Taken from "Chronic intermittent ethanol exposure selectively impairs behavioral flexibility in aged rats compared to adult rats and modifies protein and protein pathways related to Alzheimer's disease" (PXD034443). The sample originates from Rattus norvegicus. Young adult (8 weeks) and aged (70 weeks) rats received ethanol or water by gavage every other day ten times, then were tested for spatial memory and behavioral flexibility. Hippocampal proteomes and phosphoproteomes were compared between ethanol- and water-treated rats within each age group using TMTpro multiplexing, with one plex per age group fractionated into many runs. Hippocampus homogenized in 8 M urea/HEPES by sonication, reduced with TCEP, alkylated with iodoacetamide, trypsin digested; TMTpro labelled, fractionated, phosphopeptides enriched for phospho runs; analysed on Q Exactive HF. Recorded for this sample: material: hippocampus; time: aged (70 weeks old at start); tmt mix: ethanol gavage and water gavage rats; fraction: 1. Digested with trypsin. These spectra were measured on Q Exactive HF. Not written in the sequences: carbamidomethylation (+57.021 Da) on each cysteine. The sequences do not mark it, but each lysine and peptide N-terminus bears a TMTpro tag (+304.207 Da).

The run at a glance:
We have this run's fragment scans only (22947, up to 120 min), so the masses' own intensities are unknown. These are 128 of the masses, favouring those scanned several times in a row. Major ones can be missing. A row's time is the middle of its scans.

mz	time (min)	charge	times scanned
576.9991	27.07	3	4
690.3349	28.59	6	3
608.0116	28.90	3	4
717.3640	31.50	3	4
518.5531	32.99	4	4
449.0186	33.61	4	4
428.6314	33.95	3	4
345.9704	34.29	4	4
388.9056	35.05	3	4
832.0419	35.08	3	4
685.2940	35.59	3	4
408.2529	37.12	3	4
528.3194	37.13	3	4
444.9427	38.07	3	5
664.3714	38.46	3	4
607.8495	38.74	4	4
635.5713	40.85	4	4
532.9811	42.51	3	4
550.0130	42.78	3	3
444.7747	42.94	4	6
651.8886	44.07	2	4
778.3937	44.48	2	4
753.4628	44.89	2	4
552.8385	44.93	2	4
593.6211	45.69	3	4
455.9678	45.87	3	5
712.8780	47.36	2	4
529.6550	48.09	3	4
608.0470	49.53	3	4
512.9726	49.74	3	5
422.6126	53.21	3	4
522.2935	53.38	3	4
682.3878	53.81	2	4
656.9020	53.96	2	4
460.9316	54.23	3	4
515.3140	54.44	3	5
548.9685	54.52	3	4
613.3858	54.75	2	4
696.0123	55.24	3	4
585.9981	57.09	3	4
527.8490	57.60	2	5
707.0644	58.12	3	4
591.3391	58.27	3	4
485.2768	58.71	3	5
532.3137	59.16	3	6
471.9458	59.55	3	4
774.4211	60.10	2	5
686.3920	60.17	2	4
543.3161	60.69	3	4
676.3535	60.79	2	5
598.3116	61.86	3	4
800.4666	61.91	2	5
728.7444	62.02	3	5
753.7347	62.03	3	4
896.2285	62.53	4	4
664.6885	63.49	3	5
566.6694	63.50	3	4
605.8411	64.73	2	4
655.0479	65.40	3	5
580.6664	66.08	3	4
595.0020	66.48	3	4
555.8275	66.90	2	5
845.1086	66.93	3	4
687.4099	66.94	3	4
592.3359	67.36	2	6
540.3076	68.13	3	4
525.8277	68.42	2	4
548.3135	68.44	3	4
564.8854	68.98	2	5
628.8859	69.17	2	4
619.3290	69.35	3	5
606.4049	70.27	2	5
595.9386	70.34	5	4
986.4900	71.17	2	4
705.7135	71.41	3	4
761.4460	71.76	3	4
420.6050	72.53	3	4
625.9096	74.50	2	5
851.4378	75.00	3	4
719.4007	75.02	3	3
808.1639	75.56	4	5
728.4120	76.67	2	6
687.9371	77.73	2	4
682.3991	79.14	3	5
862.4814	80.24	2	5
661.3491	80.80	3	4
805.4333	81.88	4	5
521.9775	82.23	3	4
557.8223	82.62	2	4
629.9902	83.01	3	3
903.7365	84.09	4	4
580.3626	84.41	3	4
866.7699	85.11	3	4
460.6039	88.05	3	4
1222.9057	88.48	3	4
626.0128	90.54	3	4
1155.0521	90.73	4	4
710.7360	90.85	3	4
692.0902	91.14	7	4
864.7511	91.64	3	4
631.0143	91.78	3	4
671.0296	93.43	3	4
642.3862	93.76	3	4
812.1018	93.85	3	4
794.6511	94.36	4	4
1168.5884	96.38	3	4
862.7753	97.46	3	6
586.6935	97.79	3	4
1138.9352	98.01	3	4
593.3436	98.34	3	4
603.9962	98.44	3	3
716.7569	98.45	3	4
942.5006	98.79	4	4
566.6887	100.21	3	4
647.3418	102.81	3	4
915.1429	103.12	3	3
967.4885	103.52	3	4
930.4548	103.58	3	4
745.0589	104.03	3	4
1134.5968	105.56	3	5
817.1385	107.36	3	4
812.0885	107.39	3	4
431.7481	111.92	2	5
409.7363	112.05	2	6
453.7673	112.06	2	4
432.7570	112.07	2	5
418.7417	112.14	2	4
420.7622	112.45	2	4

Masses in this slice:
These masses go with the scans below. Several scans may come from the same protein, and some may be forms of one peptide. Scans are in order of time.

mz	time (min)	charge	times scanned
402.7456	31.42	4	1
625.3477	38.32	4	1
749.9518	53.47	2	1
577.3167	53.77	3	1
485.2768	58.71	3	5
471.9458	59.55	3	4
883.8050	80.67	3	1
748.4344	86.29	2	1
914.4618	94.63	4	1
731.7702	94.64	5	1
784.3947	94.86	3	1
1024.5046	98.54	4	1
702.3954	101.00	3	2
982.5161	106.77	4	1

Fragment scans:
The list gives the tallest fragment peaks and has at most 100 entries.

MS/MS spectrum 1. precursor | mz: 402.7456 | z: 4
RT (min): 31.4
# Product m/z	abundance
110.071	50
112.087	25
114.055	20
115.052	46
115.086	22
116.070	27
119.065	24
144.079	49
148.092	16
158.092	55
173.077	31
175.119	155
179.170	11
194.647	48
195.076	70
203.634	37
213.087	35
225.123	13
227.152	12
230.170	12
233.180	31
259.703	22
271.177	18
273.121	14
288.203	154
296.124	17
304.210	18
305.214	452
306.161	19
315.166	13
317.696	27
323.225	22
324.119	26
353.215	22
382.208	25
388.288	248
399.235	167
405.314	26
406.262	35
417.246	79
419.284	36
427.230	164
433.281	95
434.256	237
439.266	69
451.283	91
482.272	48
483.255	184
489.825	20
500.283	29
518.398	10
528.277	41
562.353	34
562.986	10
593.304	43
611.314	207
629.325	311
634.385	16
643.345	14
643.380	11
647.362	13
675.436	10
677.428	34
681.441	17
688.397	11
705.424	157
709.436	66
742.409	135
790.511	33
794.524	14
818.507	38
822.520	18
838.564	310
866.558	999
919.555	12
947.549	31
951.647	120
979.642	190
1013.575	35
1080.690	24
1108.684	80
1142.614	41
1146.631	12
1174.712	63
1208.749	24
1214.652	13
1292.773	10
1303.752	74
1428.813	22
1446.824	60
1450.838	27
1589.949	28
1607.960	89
Best hit: EKIET(-h2o)ELR
Match confidence: favoured
Close rivals: EKIETE(-h2o)LR - outside chance
These differ only in where the modification sits.
Matched peaks, taking the likeliest candidate: 175.119 y1 +R, 288.203 y2 +L, 417.246 y3 +E, 500.283 y4 +T(-h2o), 629.325 y5 +E, 315.166 y5^2, 742.409 y6 +I, 1174.712 y7 +K, 434.256 b1 +E, 866.558 b2 +K, 979.642 b3 +I, 1108.684 b4 +E, 158.092 y1-17, 271.177 y2-17, 399.235 y3-18, 482.272 y4-18, 483.255 y4-17, 611.314 y5-18, 306.161 y5-18^2, 406.262 a1, 838.564 a2, 951.647 a3, 1080.690 a4, 1607.960 precursor, 195.076 int(ET(-h2o)-18), 213.087 int(ET(-h2o)), 675.436 int(KIE), 112.087 imm R-17, 305.214 tag ion

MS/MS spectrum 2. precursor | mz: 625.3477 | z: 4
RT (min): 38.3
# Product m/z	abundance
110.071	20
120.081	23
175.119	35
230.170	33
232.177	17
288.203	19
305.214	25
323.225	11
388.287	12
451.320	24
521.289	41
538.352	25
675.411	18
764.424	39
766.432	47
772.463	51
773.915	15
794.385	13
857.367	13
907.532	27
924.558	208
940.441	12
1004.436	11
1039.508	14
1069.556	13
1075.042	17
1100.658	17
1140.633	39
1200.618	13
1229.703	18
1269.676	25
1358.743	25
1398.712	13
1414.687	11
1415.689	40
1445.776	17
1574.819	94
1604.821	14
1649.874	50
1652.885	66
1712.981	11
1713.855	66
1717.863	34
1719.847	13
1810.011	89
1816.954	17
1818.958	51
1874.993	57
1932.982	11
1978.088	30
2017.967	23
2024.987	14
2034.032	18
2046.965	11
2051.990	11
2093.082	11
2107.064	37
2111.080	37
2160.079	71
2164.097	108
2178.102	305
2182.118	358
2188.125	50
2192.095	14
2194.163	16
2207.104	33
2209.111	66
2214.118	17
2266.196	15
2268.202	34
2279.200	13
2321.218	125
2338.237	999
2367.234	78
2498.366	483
Best hit: TDFKEESEPGYKR
Match confidence: probable
Close rivals: n/a
Matched peaks: 175.119 y1 +R, 924.558 y5, 1140.633 y7 +SE, 1269.676 y8 +E, 1398.712 y9 +E, 1978.088 y11 +FK, 521.289 b2 +TD, 1100.658 b4 +FK, 1229.703 b5 +E, 1358.743 b6 +E, 1445.776 b7 +S, 1574.819 b8 +E, 907.532 y5-17, 2498.366 precursor, 120.081 imm F, 305.214 tag ion

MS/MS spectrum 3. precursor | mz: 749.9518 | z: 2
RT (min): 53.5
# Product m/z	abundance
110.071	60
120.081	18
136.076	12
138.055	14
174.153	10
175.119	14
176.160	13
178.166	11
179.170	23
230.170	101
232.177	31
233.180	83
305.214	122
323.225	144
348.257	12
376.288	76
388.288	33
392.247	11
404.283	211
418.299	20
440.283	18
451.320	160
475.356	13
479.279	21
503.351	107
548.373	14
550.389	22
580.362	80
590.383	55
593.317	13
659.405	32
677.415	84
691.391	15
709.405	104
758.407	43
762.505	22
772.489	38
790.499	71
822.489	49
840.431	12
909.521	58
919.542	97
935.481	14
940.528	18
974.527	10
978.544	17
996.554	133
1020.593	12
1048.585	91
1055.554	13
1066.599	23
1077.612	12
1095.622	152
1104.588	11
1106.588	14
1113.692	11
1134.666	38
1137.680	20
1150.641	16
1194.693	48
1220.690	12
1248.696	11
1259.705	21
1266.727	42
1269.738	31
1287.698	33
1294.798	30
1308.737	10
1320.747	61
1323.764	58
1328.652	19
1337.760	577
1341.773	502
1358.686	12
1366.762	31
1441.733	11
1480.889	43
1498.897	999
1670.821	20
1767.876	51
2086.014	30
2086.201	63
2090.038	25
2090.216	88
Best hit: VVSSIEQ(deam)K
Match confidence: secure
Close rivals: n/a
Matched peaks: 451.320 y1 +K, 580.362 y2 +Q(deam), 709.405 y3 +E, 822.489 y4 +I, 909.521 y5 +S, 996.554 y6 +S, 1095.622 y7 +V, 404.283 b1 +V, 503.351 b2 +V, 590.383 b3 +S, 677.415 b4 +S, 790.499 b5 +I, 919.542 b6 +E, 1048.585 b7 +Q(deam), 691.391 y3-18, 978.544 y6-18, 1077.612 y7-18, 659.405 b4-18, 772.489 b5-18, 376.288 a1, 475.356 a2, 762.505 a5, 1020.593 a7, 1498.897 precursor, 305.214 tag ion

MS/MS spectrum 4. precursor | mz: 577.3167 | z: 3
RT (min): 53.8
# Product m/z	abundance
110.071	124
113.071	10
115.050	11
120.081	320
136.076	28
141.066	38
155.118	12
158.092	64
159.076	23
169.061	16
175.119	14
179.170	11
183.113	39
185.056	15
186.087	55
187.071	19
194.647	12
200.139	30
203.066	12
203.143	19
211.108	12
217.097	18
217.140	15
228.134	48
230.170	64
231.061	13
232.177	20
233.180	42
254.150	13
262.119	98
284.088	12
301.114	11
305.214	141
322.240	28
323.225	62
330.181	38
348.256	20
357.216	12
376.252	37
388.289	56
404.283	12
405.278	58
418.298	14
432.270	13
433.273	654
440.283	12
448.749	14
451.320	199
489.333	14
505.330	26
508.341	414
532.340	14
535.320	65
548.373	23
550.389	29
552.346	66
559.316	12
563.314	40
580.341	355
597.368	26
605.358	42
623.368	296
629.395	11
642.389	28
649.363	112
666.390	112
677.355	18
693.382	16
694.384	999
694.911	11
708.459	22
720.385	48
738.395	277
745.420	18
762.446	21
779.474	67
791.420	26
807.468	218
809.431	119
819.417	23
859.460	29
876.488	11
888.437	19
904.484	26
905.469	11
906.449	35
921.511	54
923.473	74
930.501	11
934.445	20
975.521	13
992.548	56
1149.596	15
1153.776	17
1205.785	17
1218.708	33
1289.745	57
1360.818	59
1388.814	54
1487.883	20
Best hit: QFNINADDGK
Match confidence: secure
Close rivals: n/a
Matched peaks: 451.320 y1 +K, 508.341 y2 +G, 623.368 y3 +D, 738.395 y4 +D, 809.431 y5 +A, 923.473 y6 +N, 433.273 b1 +Q, 580.341 b2 +F, 694.384 b3 +N, 807.468 b4 +I, 921.511 b5 +N, 992.548 b6 +A, 605.358 y3-18, 720.385 y4-18, 791.420 y5-18, 905.469 y6-18, 906.449 y6-17, 563.314 b2-17, 677.355 b3-17, 904.484 b5-17, 975.521 b6-17, 405.278 a1, 552.346 a2, 666.390 a3, 779.474 a4, 158.092 int(NA-28), 159.076 int(AD-28), 186.087 int(NA), 187.071 int(AD), 200.139 int(NI-28), 203.066 int(DD-28), 228.134 int(NI), 231.061 int(DD), 262.119 int(FN), 301.114 int(NAD), 120.081 imm F, 305.214 tag ion

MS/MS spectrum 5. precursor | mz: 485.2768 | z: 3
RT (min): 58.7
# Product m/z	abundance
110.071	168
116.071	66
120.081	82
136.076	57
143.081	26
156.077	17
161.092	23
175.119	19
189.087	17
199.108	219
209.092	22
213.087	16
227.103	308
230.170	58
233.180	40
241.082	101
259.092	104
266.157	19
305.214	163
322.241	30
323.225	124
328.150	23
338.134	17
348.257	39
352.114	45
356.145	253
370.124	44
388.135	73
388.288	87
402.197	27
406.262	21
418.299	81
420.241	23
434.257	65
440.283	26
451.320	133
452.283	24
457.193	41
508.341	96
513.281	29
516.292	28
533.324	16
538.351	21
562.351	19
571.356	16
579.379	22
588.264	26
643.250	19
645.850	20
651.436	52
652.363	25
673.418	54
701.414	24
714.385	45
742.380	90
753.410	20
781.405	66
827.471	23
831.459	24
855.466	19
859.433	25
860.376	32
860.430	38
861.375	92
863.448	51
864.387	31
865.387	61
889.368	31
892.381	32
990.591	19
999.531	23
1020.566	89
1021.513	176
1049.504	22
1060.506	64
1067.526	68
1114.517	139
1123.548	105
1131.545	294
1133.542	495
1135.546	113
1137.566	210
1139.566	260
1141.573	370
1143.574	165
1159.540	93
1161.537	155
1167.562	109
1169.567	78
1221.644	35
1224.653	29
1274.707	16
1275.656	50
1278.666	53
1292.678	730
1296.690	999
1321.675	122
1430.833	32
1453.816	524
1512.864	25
Best hit: EAFEISK with a sodium ion in place of a proton (+21.982 Da); the site is not settled
Match confidence: uncertain
Close rivals: n/a
Matched peaks: 451.320 y1 +K, 538.351 y2 +S, 651.436 y3 +I, 1020.566 y6 +AFE(na), 434.257 b1 +E, 652.363 b3 +AF, 406.262 a1, 1453.816 precursor, 120.081 imm F, 305.214 tag ion

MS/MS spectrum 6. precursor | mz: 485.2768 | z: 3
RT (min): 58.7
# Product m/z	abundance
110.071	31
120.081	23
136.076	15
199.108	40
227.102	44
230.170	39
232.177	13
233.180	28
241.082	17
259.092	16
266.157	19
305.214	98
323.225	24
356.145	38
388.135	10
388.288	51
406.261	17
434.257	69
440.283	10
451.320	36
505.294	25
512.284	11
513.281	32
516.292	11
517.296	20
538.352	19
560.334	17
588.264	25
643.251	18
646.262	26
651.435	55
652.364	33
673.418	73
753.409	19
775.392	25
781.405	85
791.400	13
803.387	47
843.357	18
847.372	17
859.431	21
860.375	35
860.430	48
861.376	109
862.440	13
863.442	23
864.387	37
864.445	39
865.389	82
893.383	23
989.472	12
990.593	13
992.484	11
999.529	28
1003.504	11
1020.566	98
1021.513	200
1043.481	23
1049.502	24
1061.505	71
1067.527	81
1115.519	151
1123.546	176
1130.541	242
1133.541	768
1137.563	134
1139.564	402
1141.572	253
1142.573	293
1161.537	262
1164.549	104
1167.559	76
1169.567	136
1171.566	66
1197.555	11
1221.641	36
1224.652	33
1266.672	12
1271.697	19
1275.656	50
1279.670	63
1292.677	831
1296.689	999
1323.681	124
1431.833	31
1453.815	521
Best hit: EAFEISK plus a sodium ion in place of a proton (+21.982 Da), site not determined
Match confidence: uncertain
Close rivals: n/a
Matched peaks: 451.320 y1 +K, 538.352 y2 +S, 651.435 y3 +I, 1020.566 y6 +AFE(na), 434.257 b1 +E, 505.294 b2 +A, 652.364 b3 +F, 803.387 b4 +E(na), 1003.504 b6 +IS, 406.261 a1, 775.392 a4, 1453.815 precursor, 120.081 imm F, 305.214 tag ion

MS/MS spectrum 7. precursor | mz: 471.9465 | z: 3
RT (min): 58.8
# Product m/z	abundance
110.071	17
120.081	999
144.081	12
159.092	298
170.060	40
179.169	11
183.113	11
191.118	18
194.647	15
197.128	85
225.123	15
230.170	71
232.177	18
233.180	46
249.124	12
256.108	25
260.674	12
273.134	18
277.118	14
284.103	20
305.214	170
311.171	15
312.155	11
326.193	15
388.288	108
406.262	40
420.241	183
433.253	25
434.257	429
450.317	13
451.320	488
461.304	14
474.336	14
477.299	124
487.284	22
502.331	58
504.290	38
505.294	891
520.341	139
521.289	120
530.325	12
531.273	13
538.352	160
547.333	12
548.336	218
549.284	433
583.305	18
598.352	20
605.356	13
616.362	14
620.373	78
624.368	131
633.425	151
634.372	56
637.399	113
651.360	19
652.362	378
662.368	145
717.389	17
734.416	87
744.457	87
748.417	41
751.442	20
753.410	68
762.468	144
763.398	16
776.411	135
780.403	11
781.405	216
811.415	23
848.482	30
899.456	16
Best hit: EAFEIS(-h2o)K
Match confidence: probable
Close rivals: n/a
Matched peaks: 451.320 y1 +K, 520.341 y2 +S(-h2o), 260.674 y2^2, 633.425 y3 +I, 762.468 y4 +E, 434.257 b1 +E, 505.294 b2 +A, 652.362 b3 +F, 781.405 b4 +E, 502.331 y2-18, 744.457 y4-18, 487.284 b2-18, 763.398 b4-18, 406.262 a1, 477.299 a2, 624.368 a3, 753.410 a4, 183.113 int(IS(-h2o)), 249.124 int(FE-28), 277.118 int(FE), 312.155 int(EIS(-h2o)), 120.081 imm F, 305.214 tag ion

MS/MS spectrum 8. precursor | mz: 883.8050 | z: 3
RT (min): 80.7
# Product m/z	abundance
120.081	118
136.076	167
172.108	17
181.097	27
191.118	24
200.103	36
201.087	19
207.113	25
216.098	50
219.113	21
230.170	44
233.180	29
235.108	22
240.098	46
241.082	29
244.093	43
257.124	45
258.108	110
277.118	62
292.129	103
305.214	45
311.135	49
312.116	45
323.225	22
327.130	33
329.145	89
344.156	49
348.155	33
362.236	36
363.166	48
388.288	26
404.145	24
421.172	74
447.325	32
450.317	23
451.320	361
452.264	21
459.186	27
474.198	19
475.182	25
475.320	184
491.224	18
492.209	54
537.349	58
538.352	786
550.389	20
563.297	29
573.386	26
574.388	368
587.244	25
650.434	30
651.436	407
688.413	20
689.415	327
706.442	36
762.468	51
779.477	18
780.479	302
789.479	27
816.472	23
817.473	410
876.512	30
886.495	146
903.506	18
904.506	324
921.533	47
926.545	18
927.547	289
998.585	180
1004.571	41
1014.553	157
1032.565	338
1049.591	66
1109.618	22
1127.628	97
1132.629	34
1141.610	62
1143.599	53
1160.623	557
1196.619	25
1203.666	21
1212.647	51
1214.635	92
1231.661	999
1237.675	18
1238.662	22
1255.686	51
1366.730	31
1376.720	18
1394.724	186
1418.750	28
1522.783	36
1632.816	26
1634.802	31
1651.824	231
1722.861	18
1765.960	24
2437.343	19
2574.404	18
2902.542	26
Best hit: GIVDQSQQAYQEAFEISK
Match confidence: secure
Close rivals: n/a
Matched peaks: 451.320 y1 +K, 538.352 y2 +S, 651.436 y3 +I, 780.479 y4 +E, 927.547 y5 +F, 998.585 y6 +A, 1127.628 y7 +E, 1255.686 y8 +Q, 1418.750 y9 +Y, 362.236 b1 +G, 475.320 b2 +I, 574.388 b3 +V, 689.415 b4 +D, 817.473 b5 +Q, 904.506 b6 +S, 1032.565 b7 +Q, 1160.623 b8 +Q, 1231.661 b9 +A, 1394.724 b10 +Y, 1522.783 b11 +Q, 1651.824 b12 +E, 1722.861 b13 +A, 762.468 y4-18, 1109.618 y7-18, 1237.675 y8-18, 1238.662 y8-17, 886.495 b6-18, 1014.553 b7-18, 1143.599 b8-17, 1214.635 b9-17, 1376.720 b10-18, 1634.802 b12-17, 447.325 a2, 789.479 a5, 876.512 a6, 1004.571 a7, 1132.629 a8, 1203.666 a9, 1366.730 a10, 172.108 int(QA-28), 191.118 int(AF-28), 200.103 int(QA), 201.087 int(EA), 207.113 int(AY-28), 216.098 int(QS), 219.113 int(AF), 235.108 int(AY), 240.098 int(QE-18), 244.093 int(DQ), 257.124 int(QQ), 258.108 int(QE), 277.118 int(FE), 292.129 int(YQ), 311.135 int(QEA-18), 329.145 int(QEA), 344.156 int(QSQ), 348.155 int(EAF), 363.166 int(QAY), 421.172 int(YQE), 459.186 int(DQSQ), 491.224 int(QQAY), 492.209 int(AYQE), 120.081 imm F, 136.076 imm Y, 305.214 tag ion

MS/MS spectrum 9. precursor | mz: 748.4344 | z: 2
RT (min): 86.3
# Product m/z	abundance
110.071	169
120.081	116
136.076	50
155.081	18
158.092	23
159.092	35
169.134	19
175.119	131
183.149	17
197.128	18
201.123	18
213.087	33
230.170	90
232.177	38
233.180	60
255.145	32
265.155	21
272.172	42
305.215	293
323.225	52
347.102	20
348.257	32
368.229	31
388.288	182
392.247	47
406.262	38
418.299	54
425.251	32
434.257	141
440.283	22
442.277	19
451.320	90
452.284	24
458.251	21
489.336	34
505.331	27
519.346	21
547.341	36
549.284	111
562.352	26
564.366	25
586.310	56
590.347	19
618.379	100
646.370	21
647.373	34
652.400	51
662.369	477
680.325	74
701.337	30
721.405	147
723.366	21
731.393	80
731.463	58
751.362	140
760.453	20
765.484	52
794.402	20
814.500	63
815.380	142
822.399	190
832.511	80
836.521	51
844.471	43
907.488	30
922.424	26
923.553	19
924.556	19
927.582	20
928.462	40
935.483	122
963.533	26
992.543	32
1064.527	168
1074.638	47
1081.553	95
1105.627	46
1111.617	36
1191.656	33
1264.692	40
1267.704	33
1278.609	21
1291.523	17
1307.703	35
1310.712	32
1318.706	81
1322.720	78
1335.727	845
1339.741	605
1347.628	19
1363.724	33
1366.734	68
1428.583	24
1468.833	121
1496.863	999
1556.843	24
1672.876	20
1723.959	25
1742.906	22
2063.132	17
Best hit: SLFLASMGPLR
Match confidence: probable
Close rivals: n/a
Matched peaks: 175.119 y1 +R, 442.277 y4 +GPL, 731.393 y7 +ASM, 844.471 y8 +L, 392.247 b1 +S, 505.331 b2 +L, 652.400 b3 +F, 765.484 b4 +L, 836.521 b5 +A, 923.553 b6 +S, 1111.617 b8 +MG, 158.092 y1-17, 368.229 y3-17, 425.251 y4-17, 120.081 imm F, 305.215 tag ion, 924.556 b6 13C

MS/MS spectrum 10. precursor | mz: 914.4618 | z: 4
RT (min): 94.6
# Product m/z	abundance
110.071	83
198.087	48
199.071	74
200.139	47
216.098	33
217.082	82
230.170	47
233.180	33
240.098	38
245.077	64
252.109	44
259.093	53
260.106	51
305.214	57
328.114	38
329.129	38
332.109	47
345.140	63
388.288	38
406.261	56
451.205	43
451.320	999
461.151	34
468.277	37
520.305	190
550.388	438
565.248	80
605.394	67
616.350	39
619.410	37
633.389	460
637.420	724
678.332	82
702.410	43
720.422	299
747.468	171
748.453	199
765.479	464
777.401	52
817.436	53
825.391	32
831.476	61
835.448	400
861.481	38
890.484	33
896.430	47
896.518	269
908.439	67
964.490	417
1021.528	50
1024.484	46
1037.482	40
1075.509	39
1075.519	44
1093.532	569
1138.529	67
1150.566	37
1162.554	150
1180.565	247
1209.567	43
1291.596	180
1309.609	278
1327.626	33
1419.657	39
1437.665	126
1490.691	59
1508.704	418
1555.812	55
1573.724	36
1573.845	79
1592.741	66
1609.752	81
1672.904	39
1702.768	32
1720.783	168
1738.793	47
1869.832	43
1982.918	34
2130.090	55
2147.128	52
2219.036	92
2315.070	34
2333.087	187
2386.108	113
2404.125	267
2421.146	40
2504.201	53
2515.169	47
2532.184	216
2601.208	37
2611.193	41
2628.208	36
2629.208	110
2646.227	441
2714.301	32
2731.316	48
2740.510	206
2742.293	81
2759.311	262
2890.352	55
Best hit: TNISDEESEQATEMLVHNAQNLMQSVK
Match confidence: secure
Close rivals: n/a
Matched peaks: 451.320 y1 +K, 550.388 y2 +V, 637.420 y3 +S, 765.479 y4 +Q, 896.518 y5 +M, 1573.845 y11, 1672.904 y12 +V, 2147.128 y16, 406.261 b1 +T, 520.305 b2 +N, 633.389 b3 +I, 720.422 b4 +S, 835.448 b5 +D, 964.490 b6 +E, 1093.532 b7 +E, 1180.565 b8 +S, 1309.609 b9 +E, 1437.665 b10 +Q, 1508.704 b11 +A, 1609.752 b12 +T, 1738.793 b13 +E, 1869.832 b14 +M, 1982.918 b15 +L, 2219.036 b17 +VH, 2333.087 b18 +N, 2404.125 b19 +A, 2532.184 b20 +Q, 2646.227 b21 +N, 2759.311 b22 +L, 2890.352 b23 +M, 619.410 y3-18, 747.468 y4-18, 748.453 y4-17, 2130.090 y16-17, 702.410 b4-18, 817.436 b5-18, 1075.519 b7-18, 1162.554 b8-18, 1291.596 b9-18, 1419.657 b10-18, 1490.691 b11-18, 1720.783 b13-18, 2315.070 b18-18, 2386.108 b19-18, 2515.169 b20-17, 2628.208 b21-18, 2629.208 b21-17, 2742.293 b22-17, 605.394 a3, 2504.201 a20, 2731.316 a22, 198.087 int(QS-18), 199.071 int(ES-18), 216.098 int(QS), 217.082 int(ES), 245.077 int(DE), 252.109 int(HN), 259.093 int(EE), 260.106 int(MQ), 332.109 int(SDE), 345.140 int(SEQ), 451.205 int(HNAQ), 461.151 int(SDEE), 110.071 imm H, 305.214 tag ion

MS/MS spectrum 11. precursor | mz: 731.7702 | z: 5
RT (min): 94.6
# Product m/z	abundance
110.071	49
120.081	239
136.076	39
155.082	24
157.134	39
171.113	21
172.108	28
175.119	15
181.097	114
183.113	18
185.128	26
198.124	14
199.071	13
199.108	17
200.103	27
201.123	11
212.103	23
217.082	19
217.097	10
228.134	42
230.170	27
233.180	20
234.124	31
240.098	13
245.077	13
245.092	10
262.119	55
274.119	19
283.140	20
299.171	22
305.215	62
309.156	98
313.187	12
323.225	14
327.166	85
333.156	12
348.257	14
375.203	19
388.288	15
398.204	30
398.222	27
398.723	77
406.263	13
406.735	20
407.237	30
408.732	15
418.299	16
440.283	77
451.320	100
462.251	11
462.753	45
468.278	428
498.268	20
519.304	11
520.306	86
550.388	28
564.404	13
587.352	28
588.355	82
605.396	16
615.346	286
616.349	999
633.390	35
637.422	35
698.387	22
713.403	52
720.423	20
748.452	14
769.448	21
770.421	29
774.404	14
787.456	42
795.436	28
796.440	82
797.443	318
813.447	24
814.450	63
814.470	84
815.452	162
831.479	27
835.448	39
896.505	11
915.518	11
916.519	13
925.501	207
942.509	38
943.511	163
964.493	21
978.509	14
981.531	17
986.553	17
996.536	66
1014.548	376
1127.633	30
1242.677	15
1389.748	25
The same neutral mass as scan 10, at another charge and at about the same time. The peaks in common include scan 10's b2, b3, b4, b5, b6, y1, y2 and y3.
Best hit: TNISDEESEQATEMLVHNAQNLMQSVK
Match confidence: probable
Close rivals: n/a
Matched peaks: 451.320 y1 +K, 550.388 y2 +V, 637.422 y3 +S, 406.263 b1 +T, 520.306 b2 +N, 633.390 b3 +I, 720.423 b4 +S, 835.448 b5 +D, 964.493 b6 +E, 748.452 y4-17, 1014.548 y15-18^2, 605.396 a3, 110.071 imm H, 305.215 tag ion

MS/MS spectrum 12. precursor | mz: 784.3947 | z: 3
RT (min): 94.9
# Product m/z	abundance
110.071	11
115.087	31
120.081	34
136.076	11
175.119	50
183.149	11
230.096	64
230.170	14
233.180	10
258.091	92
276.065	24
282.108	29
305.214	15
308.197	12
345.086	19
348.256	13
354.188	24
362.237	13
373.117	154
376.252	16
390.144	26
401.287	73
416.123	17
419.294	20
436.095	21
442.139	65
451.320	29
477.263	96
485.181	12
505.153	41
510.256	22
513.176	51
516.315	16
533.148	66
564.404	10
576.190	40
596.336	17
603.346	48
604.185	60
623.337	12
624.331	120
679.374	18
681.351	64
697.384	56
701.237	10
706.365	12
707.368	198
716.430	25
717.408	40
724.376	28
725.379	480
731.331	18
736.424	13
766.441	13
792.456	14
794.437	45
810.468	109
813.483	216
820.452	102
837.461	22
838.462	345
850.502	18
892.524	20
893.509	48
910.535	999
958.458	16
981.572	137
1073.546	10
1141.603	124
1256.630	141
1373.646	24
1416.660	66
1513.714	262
Best hit: GDFTIPCDCAPPLSDLLR
Match confidence: secure
Close rivals: n/a
Matched peaks: 175.119 y1 +R, 401.287 y3 +LL, 516.315 y4 +D, 603.346 y5 +S, 716.430 y6 +L, 813.483 y7 +P, 910.535 y8 +P, 981.572 y9 +A, 1141.603 y10 +C, 1256.630 y11 +D, 1416.660 y12 +C, 1513.714 y13 +P, 362.237 b1 +G, 477.263 b2 +D, 624.331 b3 +F, 725.379 b4 +T, 838.462 b5 +I, 892.524 y8-18, 893.509 y8-17, 707.368 b4-18, 820.452 b5-18, 596.336 a3, 697.384 a4, 810.468 a5, 230.096 int(PC-28), 258.091 int(PC), 276.065 int(CD), 308.197 int(PPL), 373.117 int(PCD), 436.095 int(CDC), 510.256 int(PPLSD), 533.148 int(PCDC), 604.185 int(PCDCA), 623.337 int(PPLSDL), 701.237 int(PCDCAP), 120.081 imm F, 305.214 tag ion

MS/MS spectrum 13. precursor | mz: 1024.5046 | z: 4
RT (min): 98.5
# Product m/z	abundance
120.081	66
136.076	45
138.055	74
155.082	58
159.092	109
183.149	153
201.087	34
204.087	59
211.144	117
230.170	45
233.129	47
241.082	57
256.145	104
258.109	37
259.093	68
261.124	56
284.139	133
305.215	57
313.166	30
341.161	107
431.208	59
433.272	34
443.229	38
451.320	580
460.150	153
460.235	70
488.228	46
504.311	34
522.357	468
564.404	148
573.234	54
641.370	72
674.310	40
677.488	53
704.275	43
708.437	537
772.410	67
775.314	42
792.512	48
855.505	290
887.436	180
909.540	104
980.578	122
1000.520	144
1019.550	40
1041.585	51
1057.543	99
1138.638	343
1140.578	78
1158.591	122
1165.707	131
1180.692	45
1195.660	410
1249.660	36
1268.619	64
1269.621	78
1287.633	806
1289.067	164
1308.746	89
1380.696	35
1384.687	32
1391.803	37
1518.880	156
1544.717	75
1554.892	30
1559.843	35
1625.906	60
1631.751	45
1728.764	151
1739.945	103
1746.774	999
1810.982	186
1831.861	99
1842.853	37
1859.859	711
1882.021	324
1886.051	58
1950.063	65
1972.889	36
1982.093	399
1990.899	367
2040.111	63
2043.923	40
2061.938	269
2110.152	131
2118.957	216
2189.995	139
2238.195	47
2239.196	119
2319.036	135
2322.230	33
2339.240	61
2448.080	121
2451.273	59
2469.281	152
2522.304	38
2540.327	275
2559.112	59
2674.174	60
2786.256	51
Best hit: QAHMDLGTEPCSDIMAGAEEEPIIGPWFWAK
Match confidence: secure
Close rivals: n/a
Matched peaks: 451.320 y1 +K, 522.357 y2 +A, 708.437 y3 +W, 855.505 y4 +F, 1041.585 y5 +W, 1138.638 y6 +P, 1195.660 y7 +G, 1308.746 y8 +I, 1518.880 y10 +PI, 1831.861 y30^2, 433.272 b1 +Q, 504.311 b2 +A, 641.370 b3 +H, 772.410 b4 +M, 887.436 b5 +D, 1000.520 b6 +L, 1057.543 b7 +G, 1158.591 b8 +T, 1287.633 b9 +E, 1384.687 b10 +P, 1544.717 b11 +C, 1631.751 b12 +S, 1746.774 b13 +D, 1859.859 b14 +I, 1990.899 b15 +M, 2061.938 b16 +A, 2118.957 b17 +G, 2189.995 b18 +A, 2319.036 b19 +E, 2448.080 b20 +E, 1289.067 b21^2 +E, 2674.174 b22 +P, 1140.578 b8-18, 1269.621 b9-18, 1728.764 b13-18, 1972.889 b15-18, 2043.923 b16-18, 2559.112 b21-18, 155.082 int(GP), 183.149 int(PI-28), 201.087 int(AE), 211.144 int(PI), 241.082 int(EE-18), 256.145 int(PW-28), 258.109 int(GAE), 259.093 int(EE), 284.139 int(PW), 341.161 int(GPW), 431.208 int(PWF), 460.150 int(PCSD), 488.228 int(GPWF), 573.234 int(PCSDI), 704.275 int(PCSDIM), 120.081 imm F, 159.092 imm W, 305.215 tag ion

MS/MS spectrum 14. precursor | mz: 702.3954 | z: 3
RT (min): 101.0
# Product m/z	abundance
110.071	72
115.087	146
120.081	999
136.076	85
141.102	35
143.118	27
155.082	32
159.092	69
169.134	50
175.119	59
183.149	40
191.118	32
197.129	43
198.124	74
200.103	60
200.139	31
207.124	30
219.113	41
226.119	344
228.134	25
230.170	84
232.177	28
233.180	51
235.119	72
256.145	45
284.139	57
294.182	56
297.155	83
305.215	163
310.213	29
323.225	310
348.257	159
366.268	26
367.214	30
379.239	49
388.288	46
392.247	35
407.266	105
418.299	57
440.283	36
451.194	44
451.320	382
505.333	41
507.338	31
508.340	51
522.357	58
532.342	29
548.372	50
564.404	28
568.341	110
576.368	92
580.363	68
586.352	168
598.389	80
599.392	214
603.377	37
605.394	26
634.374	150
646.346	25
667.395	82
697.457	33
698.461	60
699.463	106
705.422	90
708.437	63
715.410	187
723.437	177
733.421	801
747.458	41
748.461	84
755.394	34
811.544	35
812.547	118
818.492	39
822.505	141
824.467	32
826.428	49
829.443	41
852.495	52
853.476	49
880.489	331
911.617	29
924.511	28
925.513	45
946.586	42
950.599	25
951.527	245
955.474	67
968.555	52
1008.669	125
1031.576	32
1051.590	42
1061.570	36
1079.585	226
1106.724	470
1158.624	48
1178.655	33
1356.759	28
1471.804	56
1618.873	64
Best hit: GTIFVPWFWSEK
Match confidence: secure
Close rivals: n/a
Matched peaks: 451.320 y1 +K, 580.363 y2 +E, 667.395 y3 +S, 853.476 y4 +W, 576.368 b3 +GTI, 723.437 b4 +F, 822.505 b5 +V, 705.422 b4-18, 548.372 a3, 120.081 imm F, 159.092 imm W, 305.215 tag ion

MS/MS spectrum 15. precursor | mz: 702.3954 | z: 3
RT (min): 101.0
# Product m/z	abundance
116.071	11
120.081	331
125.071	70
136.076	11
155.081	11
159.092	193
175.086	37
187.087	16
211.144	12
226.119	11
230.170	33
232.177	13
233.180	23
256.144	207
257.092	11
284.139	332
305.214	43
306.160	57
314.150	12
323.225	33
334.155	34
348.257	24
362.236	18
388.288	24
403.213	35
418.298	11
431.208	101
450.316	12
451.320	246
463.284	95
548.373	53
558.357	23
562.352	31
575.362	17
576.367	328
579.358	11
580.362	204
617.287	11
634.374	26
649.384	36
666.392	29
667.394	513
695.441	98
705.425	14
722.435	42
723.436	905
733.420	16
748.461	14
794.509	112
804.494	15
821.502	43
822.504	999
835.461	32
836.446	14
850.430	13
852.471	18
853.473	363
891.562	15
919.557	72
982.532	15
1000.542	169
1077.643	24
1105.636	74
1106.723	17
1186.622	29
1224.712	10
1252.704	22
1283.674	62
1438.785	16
Same precursor as scan 14 and at about the same time. Recurring here: that scan's b3, b4, b5, y1, y2, y3 and y4.
Best hit: GTIFVPWFWSEK
Match confidence: secure
Close rivals: n/a
Matched peaks: 451.320 y1 +K, 580.362 y2 +E, 667.394 y3 +S, 853.473 y4 +W, 1000.542 y5 +F, 1186.622 y6 +W, 1283.674 y7 +P, 362.236 b1 +G, 463.284 b2 +T, 576.367 b3 +I, 723.436 b4 +F, 822.504 b5 +V, 919.557 b6 +P, 1105.636 b7 +W, 1252.704 b8 +F, 1438.785 b9 +W, 562.352 y2-18, 649.384 y3-18, 835.461 y4-18, 836.446 y4-17, 982.532 y5-18, 558.357 b3-18, 705.425 b4-18, 804.494 b5-18, 548.373 a3, 695.441 a4, 794.509 a5, 891.562 a6, 1077.643 a7, 1224.712 a8, 256.144 int(PW-28), 284.139 int(PW), 306.160 int(WF-28), 334.155 int(WF), 431.208 int(PWF), 617.287 int(PWFW), 120.081 imm F, 159.092 imm W, 305.214 tag ion

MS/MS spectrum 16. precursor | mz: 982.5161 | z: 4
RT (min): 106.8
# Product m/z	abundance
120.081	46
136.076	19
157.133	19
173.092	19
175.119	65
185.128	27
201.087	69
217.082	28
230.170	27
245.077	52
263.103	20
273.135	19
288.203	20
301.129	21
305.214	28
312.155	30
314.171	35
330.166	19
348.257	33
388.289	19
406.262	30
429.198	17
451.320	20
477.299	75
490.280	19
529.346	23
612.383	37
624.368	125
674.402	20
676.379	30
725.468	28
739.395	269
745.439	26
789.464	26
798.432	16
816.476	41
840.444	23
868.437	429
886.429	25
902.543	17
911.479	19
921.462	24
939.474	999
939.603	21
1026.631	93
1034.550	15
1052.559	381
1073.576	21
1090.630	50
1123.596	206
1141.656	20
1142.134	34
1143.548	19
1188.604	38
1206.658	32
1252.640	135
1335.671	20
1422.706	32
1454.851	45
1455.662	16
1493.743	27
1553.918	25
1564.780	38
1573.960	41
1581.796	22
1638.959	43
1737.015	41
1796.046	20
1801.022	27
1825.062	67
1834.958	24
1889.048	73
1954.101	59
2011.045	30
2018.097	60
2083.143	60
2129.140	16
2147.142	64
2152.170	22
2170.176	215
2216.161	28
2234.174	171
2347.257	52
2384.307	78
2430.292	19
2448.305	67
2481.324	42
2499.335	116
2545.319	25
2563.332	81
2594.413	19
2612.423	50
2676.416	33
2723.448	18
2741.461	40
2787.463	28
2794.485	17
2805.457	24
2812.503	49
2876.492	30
Best hit: TAFDEAIAELDTLSEESYKDSTLIM(ox)QLLR
Match confidence: secure
Close rivals: n/a
Matched peaks: 175.119 y1 +R, 288.203 y2 +L, 529.346 y4 +QL, 676.379 y5 +M(ox), 789.464 y6 +I, 902.543 y7 +L, 1090.630 y9 +ST, 1801.022 y12 +YKD, 1073.576 y15^2 +EES, 406.262 b1 +T, 477.299 b2 +A, 624.368 b3 +F, 739.395 b4 +D, 868.437 b5 +E, 939.474 b6 +A, 1052.559 b7 +I, 1123.596 b8 +A, 1252.640 b9 +E, 1581.796 b12 +LDT, 612.383 y5-64, 725.468 y6-64, 939.603 y8-64, 1026.631 y9-64, 1141.656 y10-64, 1573.960 y11-64, 1737.015 y12-64, 2216.161 y16-17, 2430.292 y18-17, 2545.319 y19-17, 921.462 b6-18, 1034.550 b7-18, 840.444 a5, 911.479 a6, 157.133 int(AI-28), 173.092 int(EA-28), 185.128 int(AI), 201.087 int(EA), 217.082 int(DT), 245.077 int(DE), 263.103 int(FD), 312.155 int(LDT-18), 314.171 int(EAI), 330.166 int(LDT), 429.198 int(DEAI), 798.432 int(SYKD), 120.081 imm F, 136.076 imm Y, 305.214 tag ion

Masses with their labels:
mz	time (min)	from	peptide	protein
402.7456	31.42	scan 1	EKIET(-h2o)ELR (site uncertain)	Ywhaz
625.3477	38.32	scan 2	TDFKEESEPGYKR	Qars1
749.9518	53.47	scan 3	VVSSIEQ(deam)K	Ywhaz
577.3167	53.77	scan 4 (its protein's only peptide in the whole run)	QFNINADDGK	Cdh8 (rests on one peptide)
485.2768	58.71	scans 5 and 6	EAFEISK with a sodium ion in place of a proton (+21.982 Da); the site is not settled (only a guess)	Ywhaz (or a close relative), if the peptide is right
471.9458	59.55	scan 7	EAFEIS(-h2o)K	Ywhaz (or a close relative)
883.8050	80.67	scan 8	GIVDQSQQAYQEAFEISK	Ywhaz
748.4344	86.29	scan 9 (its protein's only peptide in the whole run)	SLFLASMGPLR	Fbxl17l1 (rests on one peptide)
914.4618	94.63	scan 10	TNISDEESEQATEMLVHNAQNLMQSVK	Vcl
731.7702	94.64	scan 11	TNISDEESEQATEMLVHNAQNLMQSVK	Vcl
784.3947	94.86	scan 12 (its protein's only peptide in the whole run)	GDFTIPCDCAPPLSDLLR	Stk11 (rests on one peptide)
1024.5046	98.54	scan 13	QAHMDLGTEPCSDIMAGAEEEPIIGPWFWAK	Gprasp1
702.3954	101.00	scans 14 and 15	GTIFVPWFWSEK	Gprasp1
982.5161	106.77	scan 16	TAFDEAIAELDTLSEESYKDSTLIM(ox)QLLR	Ywhaz

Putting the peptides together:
- Scans 1, 3, 7, 8 and 16: 5 peptides of 14-3-3 protein zeta/delta (Ywhaz, P63102). These scans cover residues 61-68, 84-91, 140-157 and 194-222 of its 245 residues. 1 of the peptides could also come from a close relative. Scans 5 and 6 may belong here too.
- Scans 13, 14 and 15: 2 peptides of G-protein coupled receptor-associated sorting protein 1 (Gprasp1, Q920R4). These scans cover residues 573-615 of its 1346 residues.